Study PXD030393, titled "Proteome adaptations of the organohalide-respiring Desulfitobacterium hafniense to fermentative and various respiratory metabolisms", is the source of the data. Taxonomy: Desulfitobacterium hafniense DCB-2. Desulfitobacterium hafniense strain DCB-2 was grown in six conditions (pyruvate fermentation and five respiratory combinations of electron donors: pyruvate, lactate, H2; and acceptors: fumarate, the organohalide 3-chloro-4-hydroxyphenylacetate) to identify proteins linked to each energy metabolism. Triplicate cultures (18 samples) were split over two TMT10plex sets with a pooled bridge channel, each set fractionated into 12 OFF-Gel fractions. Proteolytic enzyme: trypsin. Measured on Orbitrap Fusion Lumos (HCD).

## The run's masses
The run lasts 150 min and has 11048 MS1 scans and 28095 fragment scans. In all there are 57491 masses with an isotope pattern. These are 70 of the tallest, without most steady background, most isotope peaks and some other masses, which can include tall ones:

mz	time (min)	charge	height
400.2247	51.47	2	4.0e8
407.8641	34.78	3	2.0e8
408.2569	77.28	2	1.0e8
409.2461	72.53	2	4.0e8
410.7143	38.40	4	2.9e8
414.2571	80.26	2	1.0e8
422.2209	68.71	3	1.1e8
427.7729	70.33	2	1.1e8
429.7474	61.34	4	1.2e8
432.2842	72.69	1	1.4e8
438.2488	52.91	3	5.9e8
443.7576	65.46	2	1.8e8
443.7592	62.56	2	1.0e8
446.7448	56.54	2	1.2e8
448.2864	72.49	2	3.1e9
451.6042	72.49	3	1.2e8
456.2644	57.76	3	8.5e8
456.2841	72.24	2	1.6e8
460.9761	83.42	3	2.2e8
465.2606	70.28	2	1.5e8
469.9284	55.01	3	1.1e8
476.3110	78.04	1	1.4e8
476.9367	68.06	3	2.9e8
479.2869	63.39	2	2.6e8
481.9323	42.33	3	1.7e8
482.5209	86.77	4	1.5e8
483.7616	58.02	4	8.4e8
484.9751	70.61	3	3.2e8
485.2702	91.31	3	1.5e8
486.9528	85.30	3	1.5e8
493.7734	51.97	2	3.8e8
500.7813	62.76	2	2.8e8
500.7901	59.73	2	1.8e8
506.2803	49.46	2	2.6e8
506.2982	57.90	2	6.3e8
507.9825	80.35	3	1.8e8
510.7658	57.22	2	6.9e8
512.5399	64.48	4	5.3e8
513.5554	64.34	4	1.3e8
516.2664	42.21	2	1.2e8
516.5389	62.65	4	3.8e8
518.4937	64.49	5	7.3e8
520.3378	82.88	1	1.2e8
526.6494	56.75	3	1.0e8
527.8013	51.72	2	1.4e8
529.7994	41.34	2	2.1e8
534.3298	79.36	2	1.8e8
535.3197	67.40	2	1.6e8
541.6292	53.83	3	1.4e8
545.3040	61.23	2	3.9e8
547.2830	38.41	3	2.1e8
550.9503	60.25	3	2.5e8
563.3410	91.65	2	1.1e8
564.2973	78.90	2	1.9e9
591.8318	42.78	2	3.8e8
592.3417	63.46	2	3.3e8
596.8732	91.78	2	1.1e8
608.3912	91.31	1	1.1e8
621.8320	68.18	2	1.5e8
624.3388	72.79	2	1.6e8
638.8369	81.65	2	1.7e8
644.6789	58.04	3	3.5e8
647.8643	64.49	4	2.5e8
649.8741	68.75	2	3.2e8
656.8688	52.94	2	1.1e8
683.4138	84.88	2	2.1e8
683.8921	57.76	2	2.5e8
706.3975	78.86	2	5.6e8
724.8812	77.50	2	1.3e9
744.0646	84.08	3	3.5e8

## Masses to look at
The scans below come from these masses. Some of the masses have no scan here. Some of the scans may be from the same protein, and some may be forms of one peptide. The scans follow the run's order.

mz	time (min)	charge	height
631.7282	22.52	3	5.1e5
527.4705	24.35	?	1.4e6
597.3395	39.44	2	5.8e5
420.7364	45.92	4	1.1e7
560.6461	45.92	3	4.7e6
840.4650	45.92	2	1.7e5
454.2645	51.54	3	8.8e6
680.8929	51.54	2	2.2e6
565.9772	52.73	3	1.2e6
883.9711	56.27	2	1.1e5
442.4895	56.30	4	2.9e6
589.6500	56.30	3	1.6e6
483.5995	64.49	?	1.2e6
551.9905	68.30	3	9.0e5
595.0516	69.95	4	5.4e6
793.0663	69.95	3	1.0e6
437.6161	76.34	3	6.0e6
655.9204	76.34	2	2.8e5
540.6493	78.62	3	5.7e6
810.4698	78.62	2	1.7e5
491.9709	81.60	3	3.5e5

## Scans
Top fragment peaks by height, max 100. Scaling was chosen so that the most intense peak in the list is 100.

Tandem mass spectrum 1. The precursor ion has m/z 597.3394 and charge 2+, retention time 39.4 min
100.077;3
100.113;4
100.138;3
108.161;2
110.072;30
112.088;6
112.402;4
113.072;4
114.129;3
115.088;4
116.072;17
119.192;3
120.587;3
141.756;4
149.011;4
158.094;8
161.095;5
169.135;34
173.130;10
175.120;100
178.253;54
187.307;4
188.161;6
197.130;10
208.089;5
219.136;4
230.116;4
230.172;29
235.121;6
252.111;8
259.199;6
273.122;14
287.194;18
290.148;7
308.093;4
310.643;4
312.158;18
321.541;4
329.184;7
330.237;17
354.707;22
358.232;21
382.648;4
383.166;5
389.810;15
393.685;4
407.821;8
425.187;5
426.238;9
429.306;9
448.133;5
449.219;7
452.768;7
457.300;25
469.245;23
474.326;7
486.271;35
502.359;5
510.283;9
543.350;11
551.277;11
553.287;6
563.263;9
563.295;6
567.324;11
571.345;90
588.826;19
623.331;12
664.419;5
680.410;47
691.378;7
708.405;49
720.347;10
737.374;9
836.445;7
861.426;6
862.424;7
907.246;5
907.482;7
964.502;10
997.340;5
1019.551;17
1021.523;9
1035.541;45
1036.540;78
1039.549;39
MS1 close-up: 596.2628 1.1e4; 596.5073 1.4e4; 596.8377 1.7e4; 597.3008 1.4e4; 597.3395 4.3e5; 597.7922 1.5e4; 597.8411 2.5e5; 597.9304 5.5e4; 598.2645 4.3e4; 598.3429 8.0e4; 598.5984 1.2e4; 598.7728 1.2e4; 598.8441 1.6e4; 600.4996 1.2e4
Putative IDs:
#1 [+229.1629]-GAVNHPVDR [0.99]
Source protein: Anaerobic ribonucleoside-triphosphate reductase (Dhaf_0351, B8G1P5)
Marked peaks:
- imm(H), 110.072
- imm(R-NH3), 112.088
- y1-NH3+, 158.094
- internal PV-CO, 169.135
- y1+, 175.120
- internal PV, 197.130
- cleaved tag, 230.172
- internal HP, 235.121
- internal NH, 252.111
- a1+, 259.199
- y2-NH3+, 273.122
- b1+, 287.194
- y2+, 290.148
- internal PVD, 312.158
- a2+, 330.237
- b5++, 354.707
- b2+, 358.232
- a3+, 429.306
- internal HPVD, 449.219
- b7++, 452.768
- b3+, 457.300
- y4-NH3+, 469.245
- y4+, 486.271
- b8++, 510.283
- a4+, 543.350
- b4+, 571.345
- p-NH3++, 588.826
- y5+, 623.331
- a5+, 680.410
- b5-NH3+, 691.378
- b5+, 708.405
- y6-NH3+, 720.347
- y6+, 737.374
- y7+, 836.445
- y8+, 907.482
- b8+, 1019.551

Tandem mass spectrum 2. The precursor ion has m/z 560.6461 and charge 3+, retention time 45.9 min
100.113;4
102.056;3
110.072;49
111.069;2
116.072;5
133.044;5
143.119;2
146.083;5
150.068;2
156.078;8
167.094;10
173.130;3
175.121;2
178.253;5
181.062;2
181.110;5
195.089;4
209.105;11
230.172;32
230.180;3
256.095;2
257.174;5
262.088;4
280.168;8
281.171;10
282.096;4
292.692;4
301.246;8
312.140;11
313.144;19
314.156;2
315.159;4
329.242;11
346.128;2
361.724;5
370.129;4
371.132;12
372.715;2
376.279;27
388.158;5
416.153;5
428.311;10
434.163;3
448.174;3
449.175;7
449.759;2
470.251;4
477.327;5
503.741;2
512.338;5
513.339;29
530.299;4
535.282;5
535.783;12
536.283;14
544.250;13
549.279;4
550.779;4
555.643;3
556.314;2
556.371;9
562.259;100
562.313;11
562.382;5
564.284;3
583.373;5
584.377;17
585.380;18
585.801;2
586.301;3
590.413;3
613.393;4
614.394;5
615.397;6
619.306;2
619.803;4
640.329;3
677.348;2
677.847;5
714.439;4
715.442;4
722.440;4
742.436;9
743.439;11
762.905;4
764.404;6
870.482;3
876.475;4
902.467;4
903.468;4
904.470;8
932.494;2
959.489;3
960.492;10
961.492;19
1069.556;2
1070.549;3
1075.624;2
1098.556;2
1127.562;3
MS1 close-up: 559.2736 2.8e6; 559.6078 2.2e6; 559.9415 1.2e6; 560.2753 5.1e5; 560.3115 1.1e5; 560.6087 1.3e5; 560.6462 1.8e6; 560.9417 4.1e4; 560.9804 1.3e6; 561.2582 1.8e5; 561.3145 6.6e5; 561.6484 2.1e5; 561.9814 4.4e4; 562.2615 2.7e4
Putative IDs:
#1 [+229.1629]-VVQGEC[+57.0215]GHAHK[+229.1629] [0.99]
Source protein: 4Fe-4S ferredoxin (Dhaf_0249, B8G0P8)
Marked peaks:
- imm(E), 102.056
- imm(H), 110.072
- imm(C(cam)), 133.044
- cleaved tag, 230.172
- y2++, 257.174
- y3++, 292.692
- a1+, 301.246
- b1+, 329.242
- y1+, 376.279
- b2+, 428.311
- y2+, 513.339
- b3+, 556.371
- y3+, 584.377
- b4+, 613.393
- a5+, 714.439
- b5+, 742.436
- b6+, 902.467
- b6+ isotope, 903.468
- b7+, 959.489

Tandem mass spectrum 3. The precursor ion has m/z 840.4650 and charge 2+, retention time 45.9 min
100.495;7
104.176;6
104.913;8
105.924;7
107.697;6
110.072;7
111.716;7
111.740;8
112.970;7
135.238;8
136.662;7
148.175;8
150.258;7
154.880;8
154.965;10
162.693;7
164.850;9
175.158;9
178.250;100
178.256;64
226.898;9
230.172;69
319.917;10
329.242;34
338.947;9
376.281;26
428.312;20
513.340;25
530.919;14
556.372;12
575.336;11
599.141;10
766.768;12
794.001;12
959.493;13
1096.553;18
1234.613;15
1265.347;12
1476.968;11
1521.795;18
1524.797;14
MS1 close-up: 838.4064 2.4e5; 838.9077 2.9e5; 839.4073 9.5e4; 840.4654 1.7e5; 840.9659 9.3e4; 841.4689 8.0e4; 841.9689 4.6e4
The same neutral mass as scan 2, in a different charge state and at about the same time. Recurring here: that scan's b1+, b2+, b3+, b7+, y1+ and y2+.
Putative IDs:
#1 [+229.1629]-VVQGEC[+57.0215]GHAHK[+229.1629] [0.99]
Source protein: 4Fe-4S ferredoxin (Dhaf_0249, B8G0P8)
Marked peaks:
- imm(H), 110.072
- cleaved tag, 230.172
- b1+, 329.242
- y1+, 376.281
- b2+, 428.312
- y2+, 513.340
- b3+, 556.372
- b7+, 959.493
- b8+, 1096.553
- y9-H2O+, 1234.613

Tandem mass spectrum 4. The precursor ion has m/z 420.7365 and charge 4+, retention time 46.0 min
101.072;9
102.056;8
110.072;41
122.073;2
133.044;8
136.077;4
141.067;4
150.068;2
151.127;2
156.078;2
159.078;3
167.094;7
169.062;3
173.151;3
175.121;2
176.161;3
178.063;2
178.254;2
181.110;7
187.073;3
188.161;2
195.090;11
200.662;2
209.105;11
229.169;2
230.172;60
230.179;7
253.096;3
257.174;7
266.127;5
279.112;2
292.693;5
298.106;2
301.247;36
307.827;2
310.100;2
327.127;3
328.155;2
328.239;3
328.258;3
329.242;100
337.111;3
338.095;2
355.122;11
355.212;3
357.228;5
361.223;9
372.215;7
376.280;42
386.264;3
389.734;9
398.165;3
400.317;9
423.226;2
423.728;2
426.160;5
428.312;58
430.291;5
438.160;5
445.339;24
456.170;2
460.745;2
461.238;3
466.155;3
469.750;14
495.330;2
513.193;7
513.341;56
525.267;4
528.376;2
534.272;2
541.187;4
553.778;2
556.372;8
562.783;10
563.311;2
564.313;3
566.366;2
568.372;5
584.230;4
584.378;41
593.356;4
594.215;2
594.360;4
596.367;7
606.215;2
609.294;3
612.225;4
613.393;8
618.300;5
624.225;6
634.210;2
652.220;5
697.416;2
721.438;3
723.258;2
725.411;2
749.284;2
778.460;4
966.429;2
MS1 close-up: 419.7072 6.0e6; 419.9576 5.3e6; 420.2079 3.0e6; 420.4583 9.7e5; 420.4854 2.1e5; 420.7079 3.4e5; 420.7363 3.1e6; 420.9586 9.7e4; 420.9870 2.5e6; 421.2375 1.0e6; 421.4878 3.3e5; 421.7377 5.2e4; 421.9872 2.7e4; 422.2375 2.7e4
The same neutral mass as scan 2, at another charge and at about the same time. The peaks in common include that scan's b2+, b3+, b4+, y1+, y2+, y2++, y3+ and y3++.
Putative IDs:
#1 [+229.1629]-VVQGEC[+57.0215]GHAHK[+229.1629] [0.99]
Source protein: 4Fe-4S ferredoxin (Dhaf_0249, B8G0P8)
Marked peaks:
- imm(Q), 101.072
- imm(E), 102.056
- imm(H), 110.072
- imm(C(cam)), 133.044
- internal GE-CO, 159.078
- internal GH-CO, 167.094
- internal GE-H2O, 169.062
- internal HA-CO, 181.110
- internal GE, 187.073
- internal GH, 195.090
- internal HA, 209.105
- cleaved tag, 230.172
- y2++, 257.174
- internal GHA, 266.127
- y3++, 292.693
- a1+, 301.247
- b1+, 329.242
- internal C[+57.0215]GH, 355.122
- y4++, 361.223
- y1+, 376.280
- y5++, 389.734
- a2+, 400.317
- internal C[+57.0215]GHA, 426.160
- b2+, 428.312
- y6-NH3++, 461.238
- y6++, 469.750
- y2-H2O+, 495.330
- y2+, 513.341
- y7-H2O++, 525.267
- a3+, 528.376
- y7++, 534.272
- y8-H2O++, 553.778
- b3+, 556.372
- y8++, 562.783
- y3-H2O+, 566.366
- y3+, 584.378
- b4-NH3+, 596.367
- b4+, 613.393
- y9-NH3++, 618.300
- y4+, 721.438
- b5-NH3+, 725.411
- y5+, 778.460

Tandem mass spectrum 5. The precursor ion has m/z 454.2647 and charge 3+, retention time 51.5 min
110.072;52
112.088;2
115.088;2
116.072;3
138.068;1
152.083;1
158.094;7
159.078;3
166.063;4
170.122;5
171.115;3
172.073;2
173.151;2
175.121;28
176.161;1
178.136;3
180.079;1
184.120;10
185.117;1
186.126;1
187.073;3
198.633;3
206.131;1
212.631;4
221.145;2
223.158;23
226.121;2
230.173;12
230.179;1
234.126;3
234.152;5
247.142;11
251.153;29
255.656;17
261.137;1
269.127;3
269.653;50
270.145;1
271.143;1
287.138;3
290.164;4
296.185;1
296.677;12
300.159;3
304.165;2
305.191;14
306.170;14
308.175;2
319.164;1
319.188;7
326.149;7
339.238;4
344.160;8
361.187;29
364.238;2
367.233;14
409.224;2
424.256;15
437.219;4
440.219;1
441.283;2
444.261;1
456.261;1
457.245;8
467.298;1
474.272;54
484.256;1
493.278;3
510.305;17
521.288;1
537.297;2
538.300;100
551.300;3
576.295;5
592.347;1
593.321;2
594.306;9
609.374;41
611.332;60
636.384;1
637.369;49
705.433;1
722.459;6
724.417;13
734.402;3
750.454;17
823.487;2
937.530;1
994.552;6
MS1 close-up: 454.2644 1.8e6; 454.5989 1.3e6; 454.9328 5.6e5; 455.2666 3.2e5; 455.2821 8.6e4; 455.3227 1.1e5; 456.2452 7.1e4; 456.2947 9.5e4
Putative IDs:
#1 [+229.1629]-HGNVIHLGER [0.99]
Source protein: Biotin carboxylase (Dhaf_3507, B8FQ64)
Marked peaks:
- imm(H), 110.072
- imm(R-NH3), 112.088
- y1-NH3+, 158.094
- internal GE-CO, 159.078
- internal LG, 171.115
- internal GN, 172.073
- y1+, 175.121
- b1++, 184.120
- internal GE, 187.073
- b2++, 212.631
- internal IH-CO, 223.158
- cleaved tag, 230.173
- internal IH, 251.153
- b3-NH3++, 261.137
- b3++, 269.653
- internal GNV, 271.143
- y2-NH3+, 287.138
- internal LGE, 300.159
- y2+, 304.165
- y5++, 306.170
- internal HLG, 308.175
- b4++, 319.188
- a1+, 339.238
- y3-NH3+, 344.160
- y3+, 361.187
- internal IHL, 364.238
- b1+, 367.233
- b2+, 424.256
- internal HLGE, 437.219
- b6++, 444.261
- y4-H2O+, 456.261
- y4-NH3+, 457.245
- y4+, 474.272
- a3+, 510.305
- b3+, 538.300
- y5-H2O+, 593.321
- y5-NH3+, 594.306
- a4+, 609.374
- y5+, 611.332
- b4+, 637.369
- a5+, 722.459
- y6+, 724.417
- b5+, 750.454
- y7+, 823.487
- y8+, 937.530
- y9+, 994.552

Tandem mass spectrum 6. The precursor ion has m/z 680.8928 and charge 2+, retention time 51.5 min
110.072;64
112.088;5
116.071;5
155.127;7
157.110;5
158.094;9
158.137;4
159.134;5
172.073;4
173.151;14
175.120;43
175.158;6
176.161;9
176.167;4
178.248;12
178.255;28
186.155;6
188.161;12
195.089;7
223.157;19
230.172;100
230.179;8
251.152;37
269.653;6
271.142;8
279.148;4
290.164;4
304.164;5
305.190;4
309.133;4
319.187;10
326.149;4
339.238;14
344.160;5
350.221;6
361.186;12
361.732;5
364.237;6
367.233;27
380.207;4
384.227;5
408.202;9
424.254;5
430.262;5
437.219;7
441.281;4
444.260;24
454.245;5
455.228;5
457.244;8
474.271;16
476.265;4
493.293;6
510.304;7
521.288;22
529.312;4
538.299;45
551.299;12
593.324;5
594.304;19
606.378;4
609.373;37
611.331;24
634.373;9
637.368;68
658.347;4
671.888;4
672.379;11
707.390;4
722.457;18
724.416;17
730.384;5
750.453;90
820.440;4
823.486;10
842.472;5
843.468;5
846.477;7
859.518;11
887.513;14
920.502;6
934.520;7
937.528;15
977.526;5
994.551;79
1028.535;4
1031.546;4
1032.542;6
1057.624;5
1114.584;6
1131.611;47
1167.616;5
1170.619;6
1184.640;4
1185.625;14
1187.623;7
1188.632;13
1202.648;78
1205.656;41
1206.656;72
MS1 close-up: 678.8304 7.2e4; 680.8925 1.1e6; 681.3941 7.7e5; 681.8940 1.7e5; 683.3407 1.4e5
Same neutral mass as scan 5, at another charge and at about the same time. Recurring here: scan 5's y2+, y3+, y4+, y5+, y6+, y7+, y8+ and y9+.
Putative IDs:
#1 [+229.1629]-HGNVIHLGER [0.99]
Source protein: Biotin carboxylase (Dhaf_3507, B8FQ64)
Marked peaks:
- imm(H), 110.072
- imm(R-NH3), 112.088
- y1-H2O+, 157.110
- y1-NH3+, 158.094
- internal GN, 172.073
- y1+, 175.120
- internal IH-CO, 223.157
- cleaved tag, 230.172
- internal IH, 251.152
- internal GNV, 271.142
- y2+, 304.164
- a1+, 339.238
- y3-NH3+, 344.160
- internal VIH, 350.221
- y3+, 361.186
- internal IHL, 364.237
- b1+, 367.233
- internal GNVI, 384.227
- b2+, 424.254
- internal HLGE, 437.219
- b6++, 444.260
- y4-NH3+, 457.244
- y4+, 474.271
- a3+, 510.304
- b8++, 529.312
- b3+, 538.299
- y5-H2O+, 593.324
- y5-NH3+, 594.304
- a4+, 609.373
- y5+, 611.331
- b4+, 637.368
- p-H2O++, 671.888
- p-NH3++, 672.379
- y6-NH3+, 707.390
- a5+, 722.457
- y6+, 724.416
- b5+, 750.453
- y7+, 823.486
- a6+, 859.518
- b6+, 887.513
- y8-NH3+, 920.502
- y8+, 937.528
- y9-NH3+, 977.526
- y9+, 994.551
- b8+, 1057.624

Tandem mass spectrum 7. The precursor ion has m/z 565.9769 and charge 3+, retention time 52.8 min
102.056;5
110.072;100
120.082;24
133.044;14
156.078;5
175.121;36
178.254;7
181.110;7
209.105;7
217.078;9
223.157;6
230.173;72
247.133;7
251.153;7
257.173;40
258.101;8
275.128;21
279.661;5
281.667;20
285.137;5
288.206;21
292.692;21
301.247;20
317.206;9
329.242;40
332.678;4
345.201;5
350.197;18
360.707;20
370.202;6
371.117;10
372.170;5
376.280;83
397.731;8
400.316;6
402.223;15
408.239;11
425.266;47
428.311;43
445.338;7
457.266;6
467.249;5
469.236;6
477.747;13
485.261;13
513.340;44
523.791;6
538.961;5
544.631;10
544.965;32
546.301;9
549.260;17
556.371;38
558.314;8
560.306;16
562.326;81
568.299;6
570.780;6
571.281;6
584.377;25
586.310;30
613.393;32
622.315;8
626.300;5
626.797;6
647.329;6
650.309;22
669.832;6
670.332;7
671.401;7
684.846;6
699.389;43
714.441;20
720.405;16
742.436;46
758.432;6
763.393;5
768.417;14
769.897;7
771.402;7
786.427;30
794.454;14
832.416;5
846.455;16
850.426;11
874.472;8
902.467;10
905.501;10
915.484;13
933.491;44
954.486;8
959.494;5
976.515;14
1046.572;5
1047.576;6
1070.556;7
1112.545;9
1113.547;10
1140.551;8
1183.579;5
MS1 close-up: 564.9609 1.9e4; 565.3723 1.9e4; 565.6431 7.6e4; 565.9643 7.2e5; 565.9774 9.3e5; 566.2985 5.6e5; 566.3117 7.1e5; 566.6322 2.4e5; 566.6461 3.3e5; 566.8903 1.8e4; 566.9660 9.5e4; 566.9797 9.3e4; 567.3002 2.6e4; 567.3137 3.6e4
Against scan 4, this peptide measures about 15.99 Da heavier. The peaks in common include that scan's b2+, b3+, b4+, y1+, y2+, y2++, y3+ and y3++. Moved by the same mass, divided by the ion's charge: that scan's y5+ to 794.454, y5++ to 397.731, y6++ to 477.747, y8++ to 570.780.
Putative IDs:
#1 [+229.1629]-VVQGEC[+57.0215]GH[+15.9949]AHK[+229.1629] [0.90]
Source protein: 4Fe-4S ferredoxin (Dhaf_0249, B8G0P8)
Marked peaks:
- imm(E), 102.056
- imm(H), 110.072
- imm(C(cam)), 133.044
- internal AH-CO, 181.110
- internal AH, 209.105
- cleaved tag, 230.173
- y2++, 257.173
- y3++, 292.692
- a1+, 301.247
- b1+, 329.242
- y4-NH3++, 360.707
- internal C[+57.0215]GH[+15.9949], 371.117
- y1+, 376.280
- y5++, 397.731
- a2+, 400.316
- b2+, 428.311
- y6-NH3++, 469.236
- y6++, 477.747
- y2+, 513.340
- b3+, 556.371
- p-NH3+++, 560.306
- y8++, 570.780
- y8++ isotope, 571.281
- y3+, 584.377
- b4+, 613.393
- y9-NH3++, 626.300
- y9-NH3++ isotope, 626.797
- a5+, 714.441
- y4-NH3+, 720.405
- b5+, 742.436
- y5+, 794.454
- a6+, 874.472
- b6+, 902.467
- y6+, 954.486
- b7+, 959.494
- b8+, 1112.545
- b8+ isotope, 1113.547
- y8+, 1140.551
- b9+, 1183.579

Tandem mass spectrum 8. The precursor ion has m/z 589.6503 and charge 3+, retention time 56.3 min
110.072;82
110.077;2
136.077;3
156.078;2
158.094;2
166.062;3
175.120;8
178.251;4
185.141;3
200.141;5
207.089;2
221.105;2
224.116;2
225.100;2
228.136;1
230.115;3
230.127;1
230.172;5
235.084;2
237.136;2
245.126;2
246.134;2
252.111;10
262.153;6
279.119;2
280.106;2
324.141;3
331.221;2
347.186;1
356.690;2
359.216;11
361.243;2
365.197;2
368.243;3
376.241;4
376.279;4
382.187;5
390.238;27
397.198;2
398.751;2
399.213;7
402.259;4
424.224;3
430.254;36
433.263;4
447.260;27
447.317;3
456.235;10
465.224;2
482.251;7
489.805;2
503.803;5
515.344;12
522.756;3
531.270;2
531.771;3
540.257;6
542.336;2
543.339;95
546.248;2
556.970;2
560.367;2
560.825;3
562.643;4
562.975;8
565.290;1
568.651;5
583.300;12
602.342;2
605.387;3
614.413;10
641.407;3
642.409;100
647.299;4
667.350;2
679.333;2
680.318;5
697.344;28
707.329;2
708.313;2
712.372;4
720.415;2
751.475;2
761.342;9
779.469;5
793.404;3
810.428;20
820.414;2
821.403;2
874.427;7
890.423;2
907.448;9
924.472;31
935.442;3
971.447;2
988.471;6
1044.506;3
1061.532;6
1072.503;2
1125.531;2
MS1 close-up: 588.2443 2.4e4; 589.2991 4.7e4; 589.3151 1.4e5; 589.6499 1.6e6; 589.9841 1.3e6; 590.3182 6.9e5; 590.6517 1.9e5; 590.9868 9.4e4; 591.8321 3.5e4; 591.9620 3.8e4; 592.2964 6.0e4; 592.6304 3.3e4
Putative IDs:
#1 [+229.1629]-EALVHNLNTM[+15.9949]HSR [0.99]
Source protein: Anaerobic ribonucleoside-triphosphate reductase (Dhaf_0351, B8G1P5)
Marked peaks:
- imm(H), 110.072
- y1-NH3+, 158.094
- y1+, 175.120
- internal NL-CO, 200.141
- internal HS-H2O, 207.089
- internal HN-CO, 224.116
- internal HS, 225.100
- internal NL, 228.136
- cleaved tag, 230.172
- internal VH, 237.136
- y2-NH3+, 245.126
- internal HN, 252.111
- y2+, 262.153
- a1+, 331.221
- b1+, 359.216
- internal HNL, 365.197
- y3-NH3+, 382.187
- b5++, 390.238
- y3+, 399.213
- a2+, 402.259
- b2+, 430.254
- b6++, 447.260
- y4-CH4SO+, 482.251
- b7++, 503.803
- a3+, 515.344
- b3+, 543.339
- y4+, 546.248
- b8++, 560.825
- y5-CH4SO+, 583.300
- b9-H2O++, 602.342
- a4+, 614.413
- b4+, 642.409
- y5+, 647.299
- y6-CH4SO+, 697.344
- a5+, 751.475
- y6+, 761.342
- b5+, 779.469
- y7-CH4SO+, 810.428
- y7+, 874.427
- y8-CH4SO+, 924.472
- y8-NH3+, 971.447
- y8+, 988.471
- y9-CH4SO+, 1061.532
- y9+, 1125.531

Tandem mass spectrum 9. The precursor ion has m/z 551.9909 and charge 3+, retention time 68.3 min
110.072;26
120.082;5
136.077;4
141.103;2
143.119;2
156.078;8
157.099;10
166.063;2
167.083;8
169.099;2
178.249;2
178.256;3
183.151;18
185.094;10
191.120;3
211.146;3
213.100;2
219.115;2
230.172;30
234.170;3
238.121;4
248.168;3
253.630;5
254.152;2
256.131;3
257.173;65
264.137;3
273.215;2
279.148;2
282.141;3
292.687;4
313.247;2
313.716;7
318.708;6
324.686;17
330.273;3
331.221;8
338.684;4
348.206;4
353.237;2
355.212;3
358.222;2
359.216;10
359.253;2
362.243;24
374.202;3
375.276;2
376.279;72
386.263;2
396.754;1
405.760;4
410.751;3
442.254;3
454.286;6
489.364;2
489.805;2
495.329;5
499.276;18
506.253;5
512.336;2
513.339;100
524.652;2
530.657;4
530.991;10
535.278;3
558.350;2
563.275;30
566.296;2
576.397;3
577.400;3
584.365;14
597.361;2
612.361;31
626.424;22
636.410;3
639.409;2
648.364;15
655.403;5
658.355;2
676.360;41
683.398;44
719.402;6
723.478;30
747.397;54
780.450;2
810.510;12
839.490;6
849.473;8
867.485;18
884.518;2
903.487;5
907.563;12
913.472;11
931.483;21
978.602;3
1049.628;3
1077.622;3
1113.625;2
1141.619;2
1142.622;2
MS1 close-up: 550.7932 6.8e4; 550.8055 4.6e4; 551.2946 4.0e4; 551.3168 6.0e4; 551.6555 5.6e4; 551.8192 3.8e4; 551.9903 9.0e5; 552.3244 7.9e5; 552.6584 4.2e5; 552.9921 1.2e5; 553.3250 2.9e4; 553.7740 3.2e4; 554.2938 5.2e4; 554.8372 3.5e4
Putative IDs:
#1 [+229.1629]-EM[+15.9949]GIAPSPIHK[+229.1629] [0.99]
Source protein: 4Fe-4S ferredoxin (Dhaf_0249, B8G0P8)
Marked peaks:
- imm(H), 110.072
- internal AP-CO, 141.103
- internal PS-CO, 157.099
- internal PS-H2O, 167.083
- internal AP, 169.099
- internal PI-CO, 183.151
- internal PS, 185.094
- internal PI, 211.146
- cleaved tag, 230.172
- internal APS-H2O, 238.121
- internal APS, 256.131
- y2++, 257.173
- y3++, 313.716
- a1+, 331.221
- internal PIH, 348.206
- b1+, 359.216
- y1-NH3+, 359.253
- y4++, 362.243
- y1+, 376.279
- y5-H2O++, 396.754
- y5++, 405.760
- b2-CH4SO+, 442.254
- y6++, 454.286
- y7++, 489.805
- y2-H2O+, 495.329
- b3-CH4SO+, 499.276
- b2+, 506.253
- y2+, 513.339
- p-CH4SO+++, 530.657
- a3+, 535.278
- b3+, 563.275
- b4-CH4SO+, 612.361
- y3+, 626.424
- a4+, 648.364
- b4-H2O+, 658.355
- b4+, 676.360
- b5-CH4SO+, 683.398
- a5+, 719.402
- y4+, 723.478
- b5+, 747.397
- b6-CH4SO+, 780.450
- y5+, 810.510
- b7-CH4SO+, 867.485
- a7+, 903.487
- y6+, 907.563
- b7-H2O+, 913.472
- b7+, 931.483
- y7+, 978.602
- b9-CH4SO+, 1077.622
- a9+, 1113.625
- b9+, 1141.619
- b9+ isotope, 1142.622

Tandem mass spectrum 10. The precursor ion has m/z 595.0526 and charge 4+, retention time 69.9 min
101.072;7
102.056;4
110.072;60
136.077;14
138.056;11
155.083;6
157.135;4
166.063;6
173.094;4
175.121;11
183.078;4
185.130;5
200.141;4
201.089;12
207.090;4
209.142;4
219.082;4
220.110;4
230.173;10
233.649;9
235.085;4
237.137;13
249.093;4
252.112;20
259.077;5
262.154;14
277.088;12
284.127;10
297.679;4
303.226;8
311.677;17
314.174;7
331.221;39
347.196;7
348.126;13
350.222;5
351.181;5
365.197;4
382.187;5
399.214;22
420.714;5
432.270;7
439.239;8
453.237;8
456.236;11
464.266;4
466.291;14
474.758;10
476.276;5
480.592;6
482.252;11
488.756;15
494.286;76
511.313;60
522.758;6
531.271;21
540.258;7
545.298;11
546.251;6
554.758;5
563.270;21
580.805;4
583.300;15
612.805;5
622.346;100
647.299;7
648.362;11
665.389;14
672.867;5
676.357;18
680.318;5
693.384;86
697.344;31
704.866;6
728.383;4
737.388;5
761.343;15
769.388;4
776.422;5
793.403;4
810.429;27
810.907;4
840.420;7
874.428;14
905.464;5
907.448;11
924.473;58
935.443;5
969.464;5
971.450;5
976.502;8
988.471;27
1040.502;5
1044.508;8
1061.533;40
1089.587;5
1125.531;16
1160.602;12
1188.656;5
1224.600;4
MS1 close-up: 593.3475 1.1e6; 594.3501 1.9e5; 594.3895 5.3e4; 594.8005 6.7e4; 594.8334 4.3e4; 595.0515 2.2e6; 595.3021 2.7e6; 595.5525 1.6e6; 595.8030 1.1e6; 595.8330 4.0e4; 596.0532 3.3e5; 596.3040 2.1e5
Against scan 8, this peptide measures about 610.25 Da heavier. Shared peaks include scan 8's y2+, y3+, y4+, y5+, y6+, y7+, y8+ and y9+. Moved by the same mass: scan 8's b1+ to 969.464 (b6+ here), b2+ to 1040.502 (b7+ here).
Putative IDs:
#1 [+229.1629]-TYQAM[+15.9949]EALVHNLNTM[+15.9949]HSR [0.99]
Source protein: Anaerobic ribonucleoside-triphosphate reductase (Dhaf_0351, B8G1P5)
Marked peaks:
- imm(Q), 101.072
- imm(E), 102.056
- imm(H), 110.072
- imm(Y), 136.077
- internal AL-CO, 157.135
- internal EA-CO, 173.094
- y1+, 175.121
- internal EA-H2O, 183.078
- internal AL, 185.130
- internal EA, 201.089
- internal VH-CO, 209.142
- internal AM[+15.9949], 219.082
- cleaved tag, 230.173
- internal VH, 237.137
- internal TM[+15.9949], 249.093
- internal HN, 252.112
- internal M[+15.9949]E-H2O, 259.077
- y2+, 262.154
- internal M[+15.9949]E, 277.088
- a1+, 303.226
- internal EAL, 314.174
- b1+, 331.221
- internal AM[+15.9949]E, 348.126
- internal LVH, 350.222
- internal VHN, 351.181
- internal HNL, 365.197
- y3-NH3+, 382.187
- y3+, 399.214
- internal LVHN, 464.266
- a2+, 466.291
- b2-H2O+, 476.276
- y4-CH4SO+, 482.252
- b2+, 494.286
- y9-CH4SO++, 531.271
- y4+, 546.251
- y9-NH3++, 554.758
- y9++, 563.270
- y10-CH4SO++, 580.805
- y5-CH4SO+, 583.300
- y10++, 612.805
- b3+, 622.346
- y5+, 647.299
- a4+, 665.389
- y12-CH4SO++, 672.867
- b4-NH3+, 676.357
- b4+, 693.384
- y6-CH4SO+, 697.344
- y12++, 704.866
- y13-CH4SO++, 737.388
- y6+, 761.343
- y13++, 769.388
- b5-CH4SO+, 776.422
- y7-CH4SO+, 810.429
- b5+, 840.420
- y7+, 874.428
- b6-CH4SO+, 905.464
- y8-CH4SO+, 924.473
- b6+, 969.464
- y8-NH3+, 971.450
- b7-CH4SO+, 976.502
- y8+, 988.471
- b7+, 1040.502
- y9-CH4SO+, 1061.533
- b8-CH4SO+, 1089.587
- y9+, 1125.531
- y10-CH4SO+, 1160.602
- b9-CH4SO+, 1188.656
- y10+, 1224.600

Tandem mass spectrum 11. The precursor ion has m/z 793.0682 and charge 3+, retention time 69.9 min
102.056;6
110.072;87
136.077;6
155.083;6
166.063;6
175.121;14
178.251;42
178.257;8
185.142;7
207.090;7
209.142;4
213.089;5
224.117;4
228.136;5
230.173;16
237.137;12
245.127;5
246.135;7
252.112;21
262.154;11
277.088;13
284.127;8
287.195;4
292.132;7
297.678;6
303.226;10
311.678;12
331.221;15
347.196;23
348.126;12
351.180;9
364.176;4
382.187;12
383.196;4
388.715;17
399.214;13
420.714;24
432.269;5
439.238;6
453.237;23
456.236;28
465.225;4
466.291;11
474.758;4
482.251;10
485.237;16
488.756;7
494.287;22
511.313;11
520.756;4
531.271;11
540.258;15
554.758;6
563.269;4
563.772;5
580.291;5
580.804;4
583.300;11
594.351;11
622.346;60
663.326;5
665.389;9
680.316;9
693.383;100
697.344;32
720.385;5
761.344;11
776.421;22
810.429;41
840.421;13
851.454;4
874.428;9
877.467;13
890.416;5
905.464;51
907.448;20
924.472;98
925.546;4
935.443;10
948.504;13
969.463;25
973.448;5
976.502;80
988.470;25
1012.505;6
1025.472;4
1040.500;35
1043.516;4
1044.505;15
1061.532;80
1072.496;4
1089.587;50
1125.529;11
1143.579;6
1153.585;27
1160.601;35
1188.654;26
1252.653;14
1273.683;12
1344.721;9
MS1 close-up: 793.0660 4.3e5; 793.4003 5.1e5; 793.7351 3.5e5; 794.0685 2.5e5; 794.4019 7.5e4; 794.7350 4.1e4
The same neutral mass as scan 10, in a different charge state and at about the same time. The peaks in common include that scan's y1+, y2+, y3+, y6+, y7+, y8+, y9+ and y9++.
Putative IDs:
#1 [+229.1629]-TYQAM[+15.9949]EALVHNLNTM[+15.9949]HSR [0.99]
Source protein: Anaerobic ribonucleoside-triphosphate reductase (Dhaf_0351, B8G1P5)
Marked peaks:
- imm(E), 102.056
- imm(H), 110.072
- imm(Y), 136.077
- y1+, 175.121
- cleaved tag, 230.173
- y2-NH3+, 245.127
- y2+, 262.154
- a1+, 303.226
- b1+, 331.221
- internal AM[+15.9949]E, 348.126
- internal VHN, 351.180
- y3-NH3+, 382.187
- y3+, 399.214
- a2+, 466.291
- y4-CH4SO+, 482.251
- b2+, 494.287
- y9-CH4SO++, 531.271
- y9-NH3++, 554.758
- y9++, 563.269
- y9++ isotope, 563.772
- y5-CH4SO+, 583.300
- a3+, 594.351
- b3+, 622.346
- a4+, 665.389
- b4+, 693.383
- y6-CH4SO+, 697.344
- y6+, 761.344
- b5-CH4SO+, 776.421
- y7-CH4SO+, 810.429
- b5+, 840.421
- y7+, 874.428
- b6-CH4SO+, 905.464
- y8-CH4SO+, 924.472
- b6+, 969.463
- b7-CH4SO+, 976.502
- y8+, 988.470
- a7+, 1012.505
- b7+, 1040.500
- y9-CH4SO+, 1061.532
- b8-CH4SO+, 1089.587
- y9+, 1125.529
- b8+, 1153.585
- y10-CH4SO+, 1160.601
- b9-CH4SO+, 1188.654
- b9+, 1252.653
- y11-CH4SO+, 1273.683
- y12-CH4SO+, 1344.721

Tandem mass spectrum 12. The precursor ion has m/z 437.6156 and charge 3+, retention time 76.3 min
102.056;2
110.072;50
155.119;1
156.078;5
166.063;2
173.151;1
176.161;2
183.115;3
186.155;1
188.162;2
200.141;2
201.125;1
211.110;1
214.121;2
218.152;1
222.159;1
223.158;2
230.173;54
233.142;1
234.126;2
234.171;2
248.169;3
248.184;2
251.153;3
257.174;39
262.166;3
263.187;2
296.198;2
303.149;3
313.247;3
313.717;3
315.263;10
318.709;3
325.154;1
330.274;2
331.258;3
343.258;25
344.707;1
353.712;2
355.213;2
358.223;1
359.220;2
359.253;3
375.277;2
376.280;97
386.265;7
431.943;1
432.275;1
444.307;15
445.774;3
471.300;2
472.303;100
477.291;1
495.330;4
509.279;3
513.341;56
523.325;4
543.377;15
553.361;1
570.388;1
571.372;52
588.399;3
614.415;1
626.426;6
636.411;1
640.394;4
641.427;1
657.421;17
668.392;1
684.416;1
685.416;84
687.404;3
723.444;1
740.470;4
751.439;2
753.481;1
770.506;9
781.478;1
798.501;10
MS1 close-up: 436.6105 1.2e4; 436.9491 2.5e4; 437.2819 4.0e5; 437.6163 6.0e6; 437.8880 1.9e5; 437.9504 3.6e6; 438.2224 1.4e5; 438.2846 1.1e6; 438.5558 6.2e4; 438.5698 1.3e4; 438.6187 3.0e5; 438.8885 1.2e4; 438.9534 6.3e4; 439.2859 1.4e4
Putative IDs:
#1 [+229.1629]-LEVNLHK[+229.1629] [0.99]
Source protein: Anaerobic ribonucleoside-triphosphate reductase (Dhaf_0351, B8G1P5)
Marked peaks:
- imm(E), 102.056
- imm(H), 110.072
- internal VN, 214.121
- internal LH-CO, 223.158
- cleaved tag, 230.173
- internal LH, 251.153
- y2++, 257.174
- y3++, 313.717
- a1+, 315.263
- b1+, 343.258
- y1-NH3+, 359.253
- y1+, 376.280
- p-NH3+++, 431.943
- p-NH3+++ isotope, 432.275
- a2+, 444.307
- b2+, 472.303
- y2-H2O+, 495.330
- y2+, 513.341
- a3+, 543.377
- b3-H2O+, 553.361
- b3+, 571.372
- y3+, 626.426
- a4+, 657.421
- b4-NH3+, 668.392
- b4+, 685.416
- y4-NH3+, 723.444
- y4+, 740.470
- a5+, 770.506
- b5-NH3+, 781.478
- b5+, 798.501

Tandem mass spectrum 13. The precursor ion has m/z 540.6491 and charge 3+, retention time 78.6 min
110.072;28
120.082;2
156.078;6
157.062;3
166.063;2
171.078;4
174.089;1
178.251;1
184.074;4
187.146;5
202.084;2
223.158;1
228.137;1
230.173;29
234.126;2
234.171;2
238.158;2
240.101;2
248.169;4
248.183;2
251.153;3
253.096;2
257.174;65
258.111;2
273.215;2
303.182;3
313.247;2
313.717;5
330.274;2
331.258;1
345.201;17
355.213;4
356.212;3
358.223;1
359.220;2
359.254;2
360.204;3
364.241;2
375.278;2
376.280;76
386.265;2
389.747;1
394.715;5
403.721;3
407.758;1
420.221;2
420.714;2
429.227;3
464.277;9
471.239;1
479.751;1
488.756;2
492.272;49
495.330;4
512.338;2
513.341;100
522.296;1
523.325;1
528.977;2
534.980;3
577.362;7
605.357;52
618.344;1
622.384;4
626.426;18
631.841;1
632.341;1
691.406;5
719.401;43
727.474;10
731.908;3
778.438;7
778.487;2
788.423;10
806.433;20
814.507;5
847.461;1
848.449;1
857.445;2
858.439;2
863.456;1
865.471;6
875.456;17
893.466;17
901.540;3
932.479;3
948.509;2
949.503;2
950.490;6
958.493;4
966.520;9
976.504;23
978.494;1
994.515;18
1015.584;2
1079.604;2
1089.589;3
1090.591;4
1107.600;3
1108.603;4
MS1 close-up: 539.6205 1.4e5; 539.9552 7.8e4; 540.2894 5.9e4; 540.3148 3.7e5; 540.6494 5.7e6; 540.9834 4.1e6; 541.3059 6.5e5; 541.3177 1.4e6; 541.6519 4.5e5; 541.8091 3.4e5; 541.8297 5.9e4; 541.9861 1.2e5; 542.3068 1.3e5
Putative IDs:
#1 [+229.1629]-DFLNSSTIHK[+229.1629] [0.99]
Source protein: DUF4116 domain-containing protein (Dhaf_2043, B8FRU2)
Marked peaks:
- imm(H), 110.072
- imm(F), 120.082
- internal NS-CO, 174.089
- internal NS-H2O, 184.074
- internal NS, 202.084
- internal IH-CO, 223.158
- internal LN, 228.137
- cleaved tag, 230.173
- internal IH, 251.153
- y2++, 257.174
- y3++, 313.717
- b1+, 345.201
- y1-NH3+, 359.254
- y4++, 364.241
- y1+, 376.280
- y5++, 407.758
- a2+, 464.277
- b2+, 492.272
- y2-H2O+, 495.330
- y2+, 513.341
- p-NH3+++, 534.980
- a3+, 577.362
- b3+, 605.357
- y3+, 626.426
- a4+, 691.406
- b4+, 719.401
- y4+, 727.474
- a5+, 778.438
- b5-H2O+, 788.423
- b5+, 806.433
- y5+, 814.507
- a6+, 865.471
- b6-H2O+, 875.456
- b6+, 893.466
- y6+, 901.540
- a7+, 966.520
- b7-H2O+, 976.504
- b7+, 994.515
- y7+, 1015.584
- a8+, 1079.604
- b8-H2O+, 1089.589
- b8-H2O+ isotope, 1090.591
- b8+, 1107.600
- b8+ isotope, 1108.603

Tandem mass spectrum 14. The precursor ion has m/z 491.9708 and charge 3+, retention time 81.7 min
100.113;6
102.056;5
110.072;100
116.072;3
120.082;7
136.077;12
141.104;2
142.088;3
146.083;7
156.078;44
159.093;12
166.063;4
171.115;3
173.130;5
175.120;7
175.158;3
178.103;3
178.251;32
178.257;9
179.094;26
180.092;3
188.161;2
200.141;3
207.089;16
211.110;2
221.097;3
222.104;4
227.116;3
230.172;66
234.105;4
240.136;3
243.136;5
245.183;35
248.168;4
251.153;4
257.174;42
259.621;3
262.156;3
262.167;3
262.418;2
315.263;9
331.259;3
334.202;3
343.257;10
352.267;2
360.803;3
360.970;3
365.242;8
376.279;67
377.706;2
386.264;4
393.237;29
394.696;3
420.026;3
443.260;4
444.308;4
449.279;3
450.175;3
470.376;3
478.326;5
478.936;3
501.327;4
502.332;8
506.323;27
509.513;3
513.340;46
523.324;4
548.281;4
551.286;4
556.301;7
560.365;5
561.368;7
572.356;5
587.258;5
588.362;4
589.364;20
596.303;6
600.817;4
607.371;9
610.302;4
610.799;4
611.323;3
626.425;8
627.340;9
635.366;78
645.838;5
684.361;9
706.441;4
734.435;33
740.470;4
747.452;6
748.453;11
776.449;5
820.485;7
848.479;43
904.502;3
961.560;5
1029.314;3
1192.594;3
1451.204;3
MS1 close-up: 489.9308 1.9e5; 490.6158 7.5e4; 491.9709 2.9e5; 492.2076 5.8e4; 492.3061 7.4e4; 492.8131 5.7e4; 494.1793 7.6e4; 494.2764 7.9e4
Relative to scan 12, the neutral mass is about 163.07 Da heavier. Shared peaks include that scan's y1+, y2+, y2++, y3+ and y4+. Moved by the same mass: that scan's b1+ to 506.323 (b2+ here), b2+ to 635.366 (b3+ here), b3+ to 734.435 (b4+ here), b4+ to 848.479 (b5+ here), b5+ to 961.560 (b6+ here).
Putative IDs:
#1 [+229.1629]-YLEVNLHK[+229.1629] [0.99]
Source protein: Anaerobic ribonucleoside-triphosphate reductase (Dhaf_0351, B8G1P5)
Marked peaks:
- imm(E), 102.056
- imm(H), 110.072
- imm(Y), 136.077
- cleaved tag, 230.172
- internal LE, 243.136
- internal LH, 251.153
- y2++, 257.174
- a1+, 365.242
- y1+, 376.279
- b1+, 393.237
- a2+, 478.326
- b2+, 506.323
- y2+, 513.340
- a3+, 607.371
- y3+, 626.425
- b3+, 635.366
- a4+, 706.441
- b4+, 734.435
- y4+, 740.470
- a5+, 820.485
- b5+, 848.479
- b6+, 961.560

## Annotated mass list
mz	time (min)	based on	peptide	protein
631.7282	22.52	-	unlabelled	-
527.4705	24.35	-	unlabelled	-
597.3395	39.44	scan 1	[+229.1629]-GAVNHPVDR	Anaerobic ribonucleoside-triphosphate reductase (B8G1P5)
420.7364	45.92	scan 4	[+229.1629]-VVQGEC[+57.0215]GHAHK[+229.1629]	4Fe-4S ferredoxin (B8G0P8)
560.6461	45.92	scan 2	[+229.1629]-VVQGEC[+57.0215]GHAHK[+229.1629]	4Fe-4S ferredoxin (B8G0P8)
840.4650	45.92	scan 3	[+229.1629]-VVQGEC[+57.0215]GHAHK[+229.1629]	4Fe-4S ferredoxin (B8G0P8)
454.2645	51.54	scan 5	[+229.1629]-HGNVIHLGER	Biotin carboxylase (B8FQ64)
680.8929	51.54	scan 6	[+229.1629]-HGNVIHLGER	Biotin carboxylase (B8FQ64)
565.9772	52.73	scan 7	[+229.1629]-VVQGEC[+57.0215]GH[+15.9949]AHK[+229.1629]	4Fe-4S ferredoxin (B8G0P8)
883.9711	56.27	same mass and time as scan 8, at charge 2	[+229.1629]-EALVHNLNTM[+15.9949]HSR	Anaerobic ribonucleoside-triphosphate reductase (B8G1P5)
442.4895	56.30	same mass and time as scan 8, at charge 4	[+229.1629]-EALVHNLNTM[+15.9949]HSR	Anaerobic ribonucleoside-triphosphate reductase (B8G1P5)
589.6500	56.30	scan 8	[+229.1629]-EALVHNLNTM[+15.9949]HSR	Anaerobic ribonucleoside-triphosphate reductase (B8G1P5)
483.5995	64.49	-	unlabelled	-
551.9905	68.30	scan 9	[+229.1629]-EM[+15.9949]GIAPSPIHK[+229.1629]	4Fe-4S ferredoxin (B8G0P8)
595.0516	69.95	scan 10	[+229.1629]-TYQAM[+15.9949]EALVHNLNTM[+15.9949]HSR	Anaerobic ribonucleoside-triphosphate reductase (B8G1P5)
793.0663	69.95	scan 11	[+229.1629]-TYQAM[+15.9949]EALVHNLNTM[+15.9949]HSR	Anaerobic ribonucleoside-triphosphate reductase (B8G1P5)
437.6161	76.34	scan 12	[+229.1629]-LEVNLHK[+229.1629]	Anaerobic ribonucleoside-triphosphate reductase (B8G1P5)
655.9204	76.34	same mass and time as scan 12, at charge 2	[+229.1629]-LEVNLHK[+229.1629]	Anaerobic ribonucleoside-triphosphate reductase (B8G1P5)
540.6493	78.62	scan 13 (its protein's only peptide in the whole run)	[+229.1629]-DFLNSSTIHK[+229.1629]	DUF4116 domain-containing protein (B8FRU2) (rests on one peptide)
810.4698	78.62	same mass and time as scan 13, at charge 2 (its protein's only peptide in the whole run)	[+229.1629]-DFLNSSTIHK[+229.1629]	DUF4116 domain-containing protein (B8FRU2) (rests on one peptide)
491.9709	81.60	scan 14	[+229.1629]-YLEVNLHK[+229.1629]	Anaerobic ribonucleoside-triphosphate reductase (B8G1P5)

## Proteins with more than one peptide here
- Scans 1, 8, 10, 11, 12 and 14: 5 peptides of Anaerobic ribonucleoside-triphosphate reductase (Dhaf_0351, B8G1P5). These scans cover residues 49-56, 334-351 and 710-718 of its 789 residues.
- Scans 2, 3, 4, 7 and 9: 2 peptides of 4Fe-4S ferredoxin (Dhaf_0249, B8G0P8). These scans cover residues 208-218 and 340-350 of its 537 residues.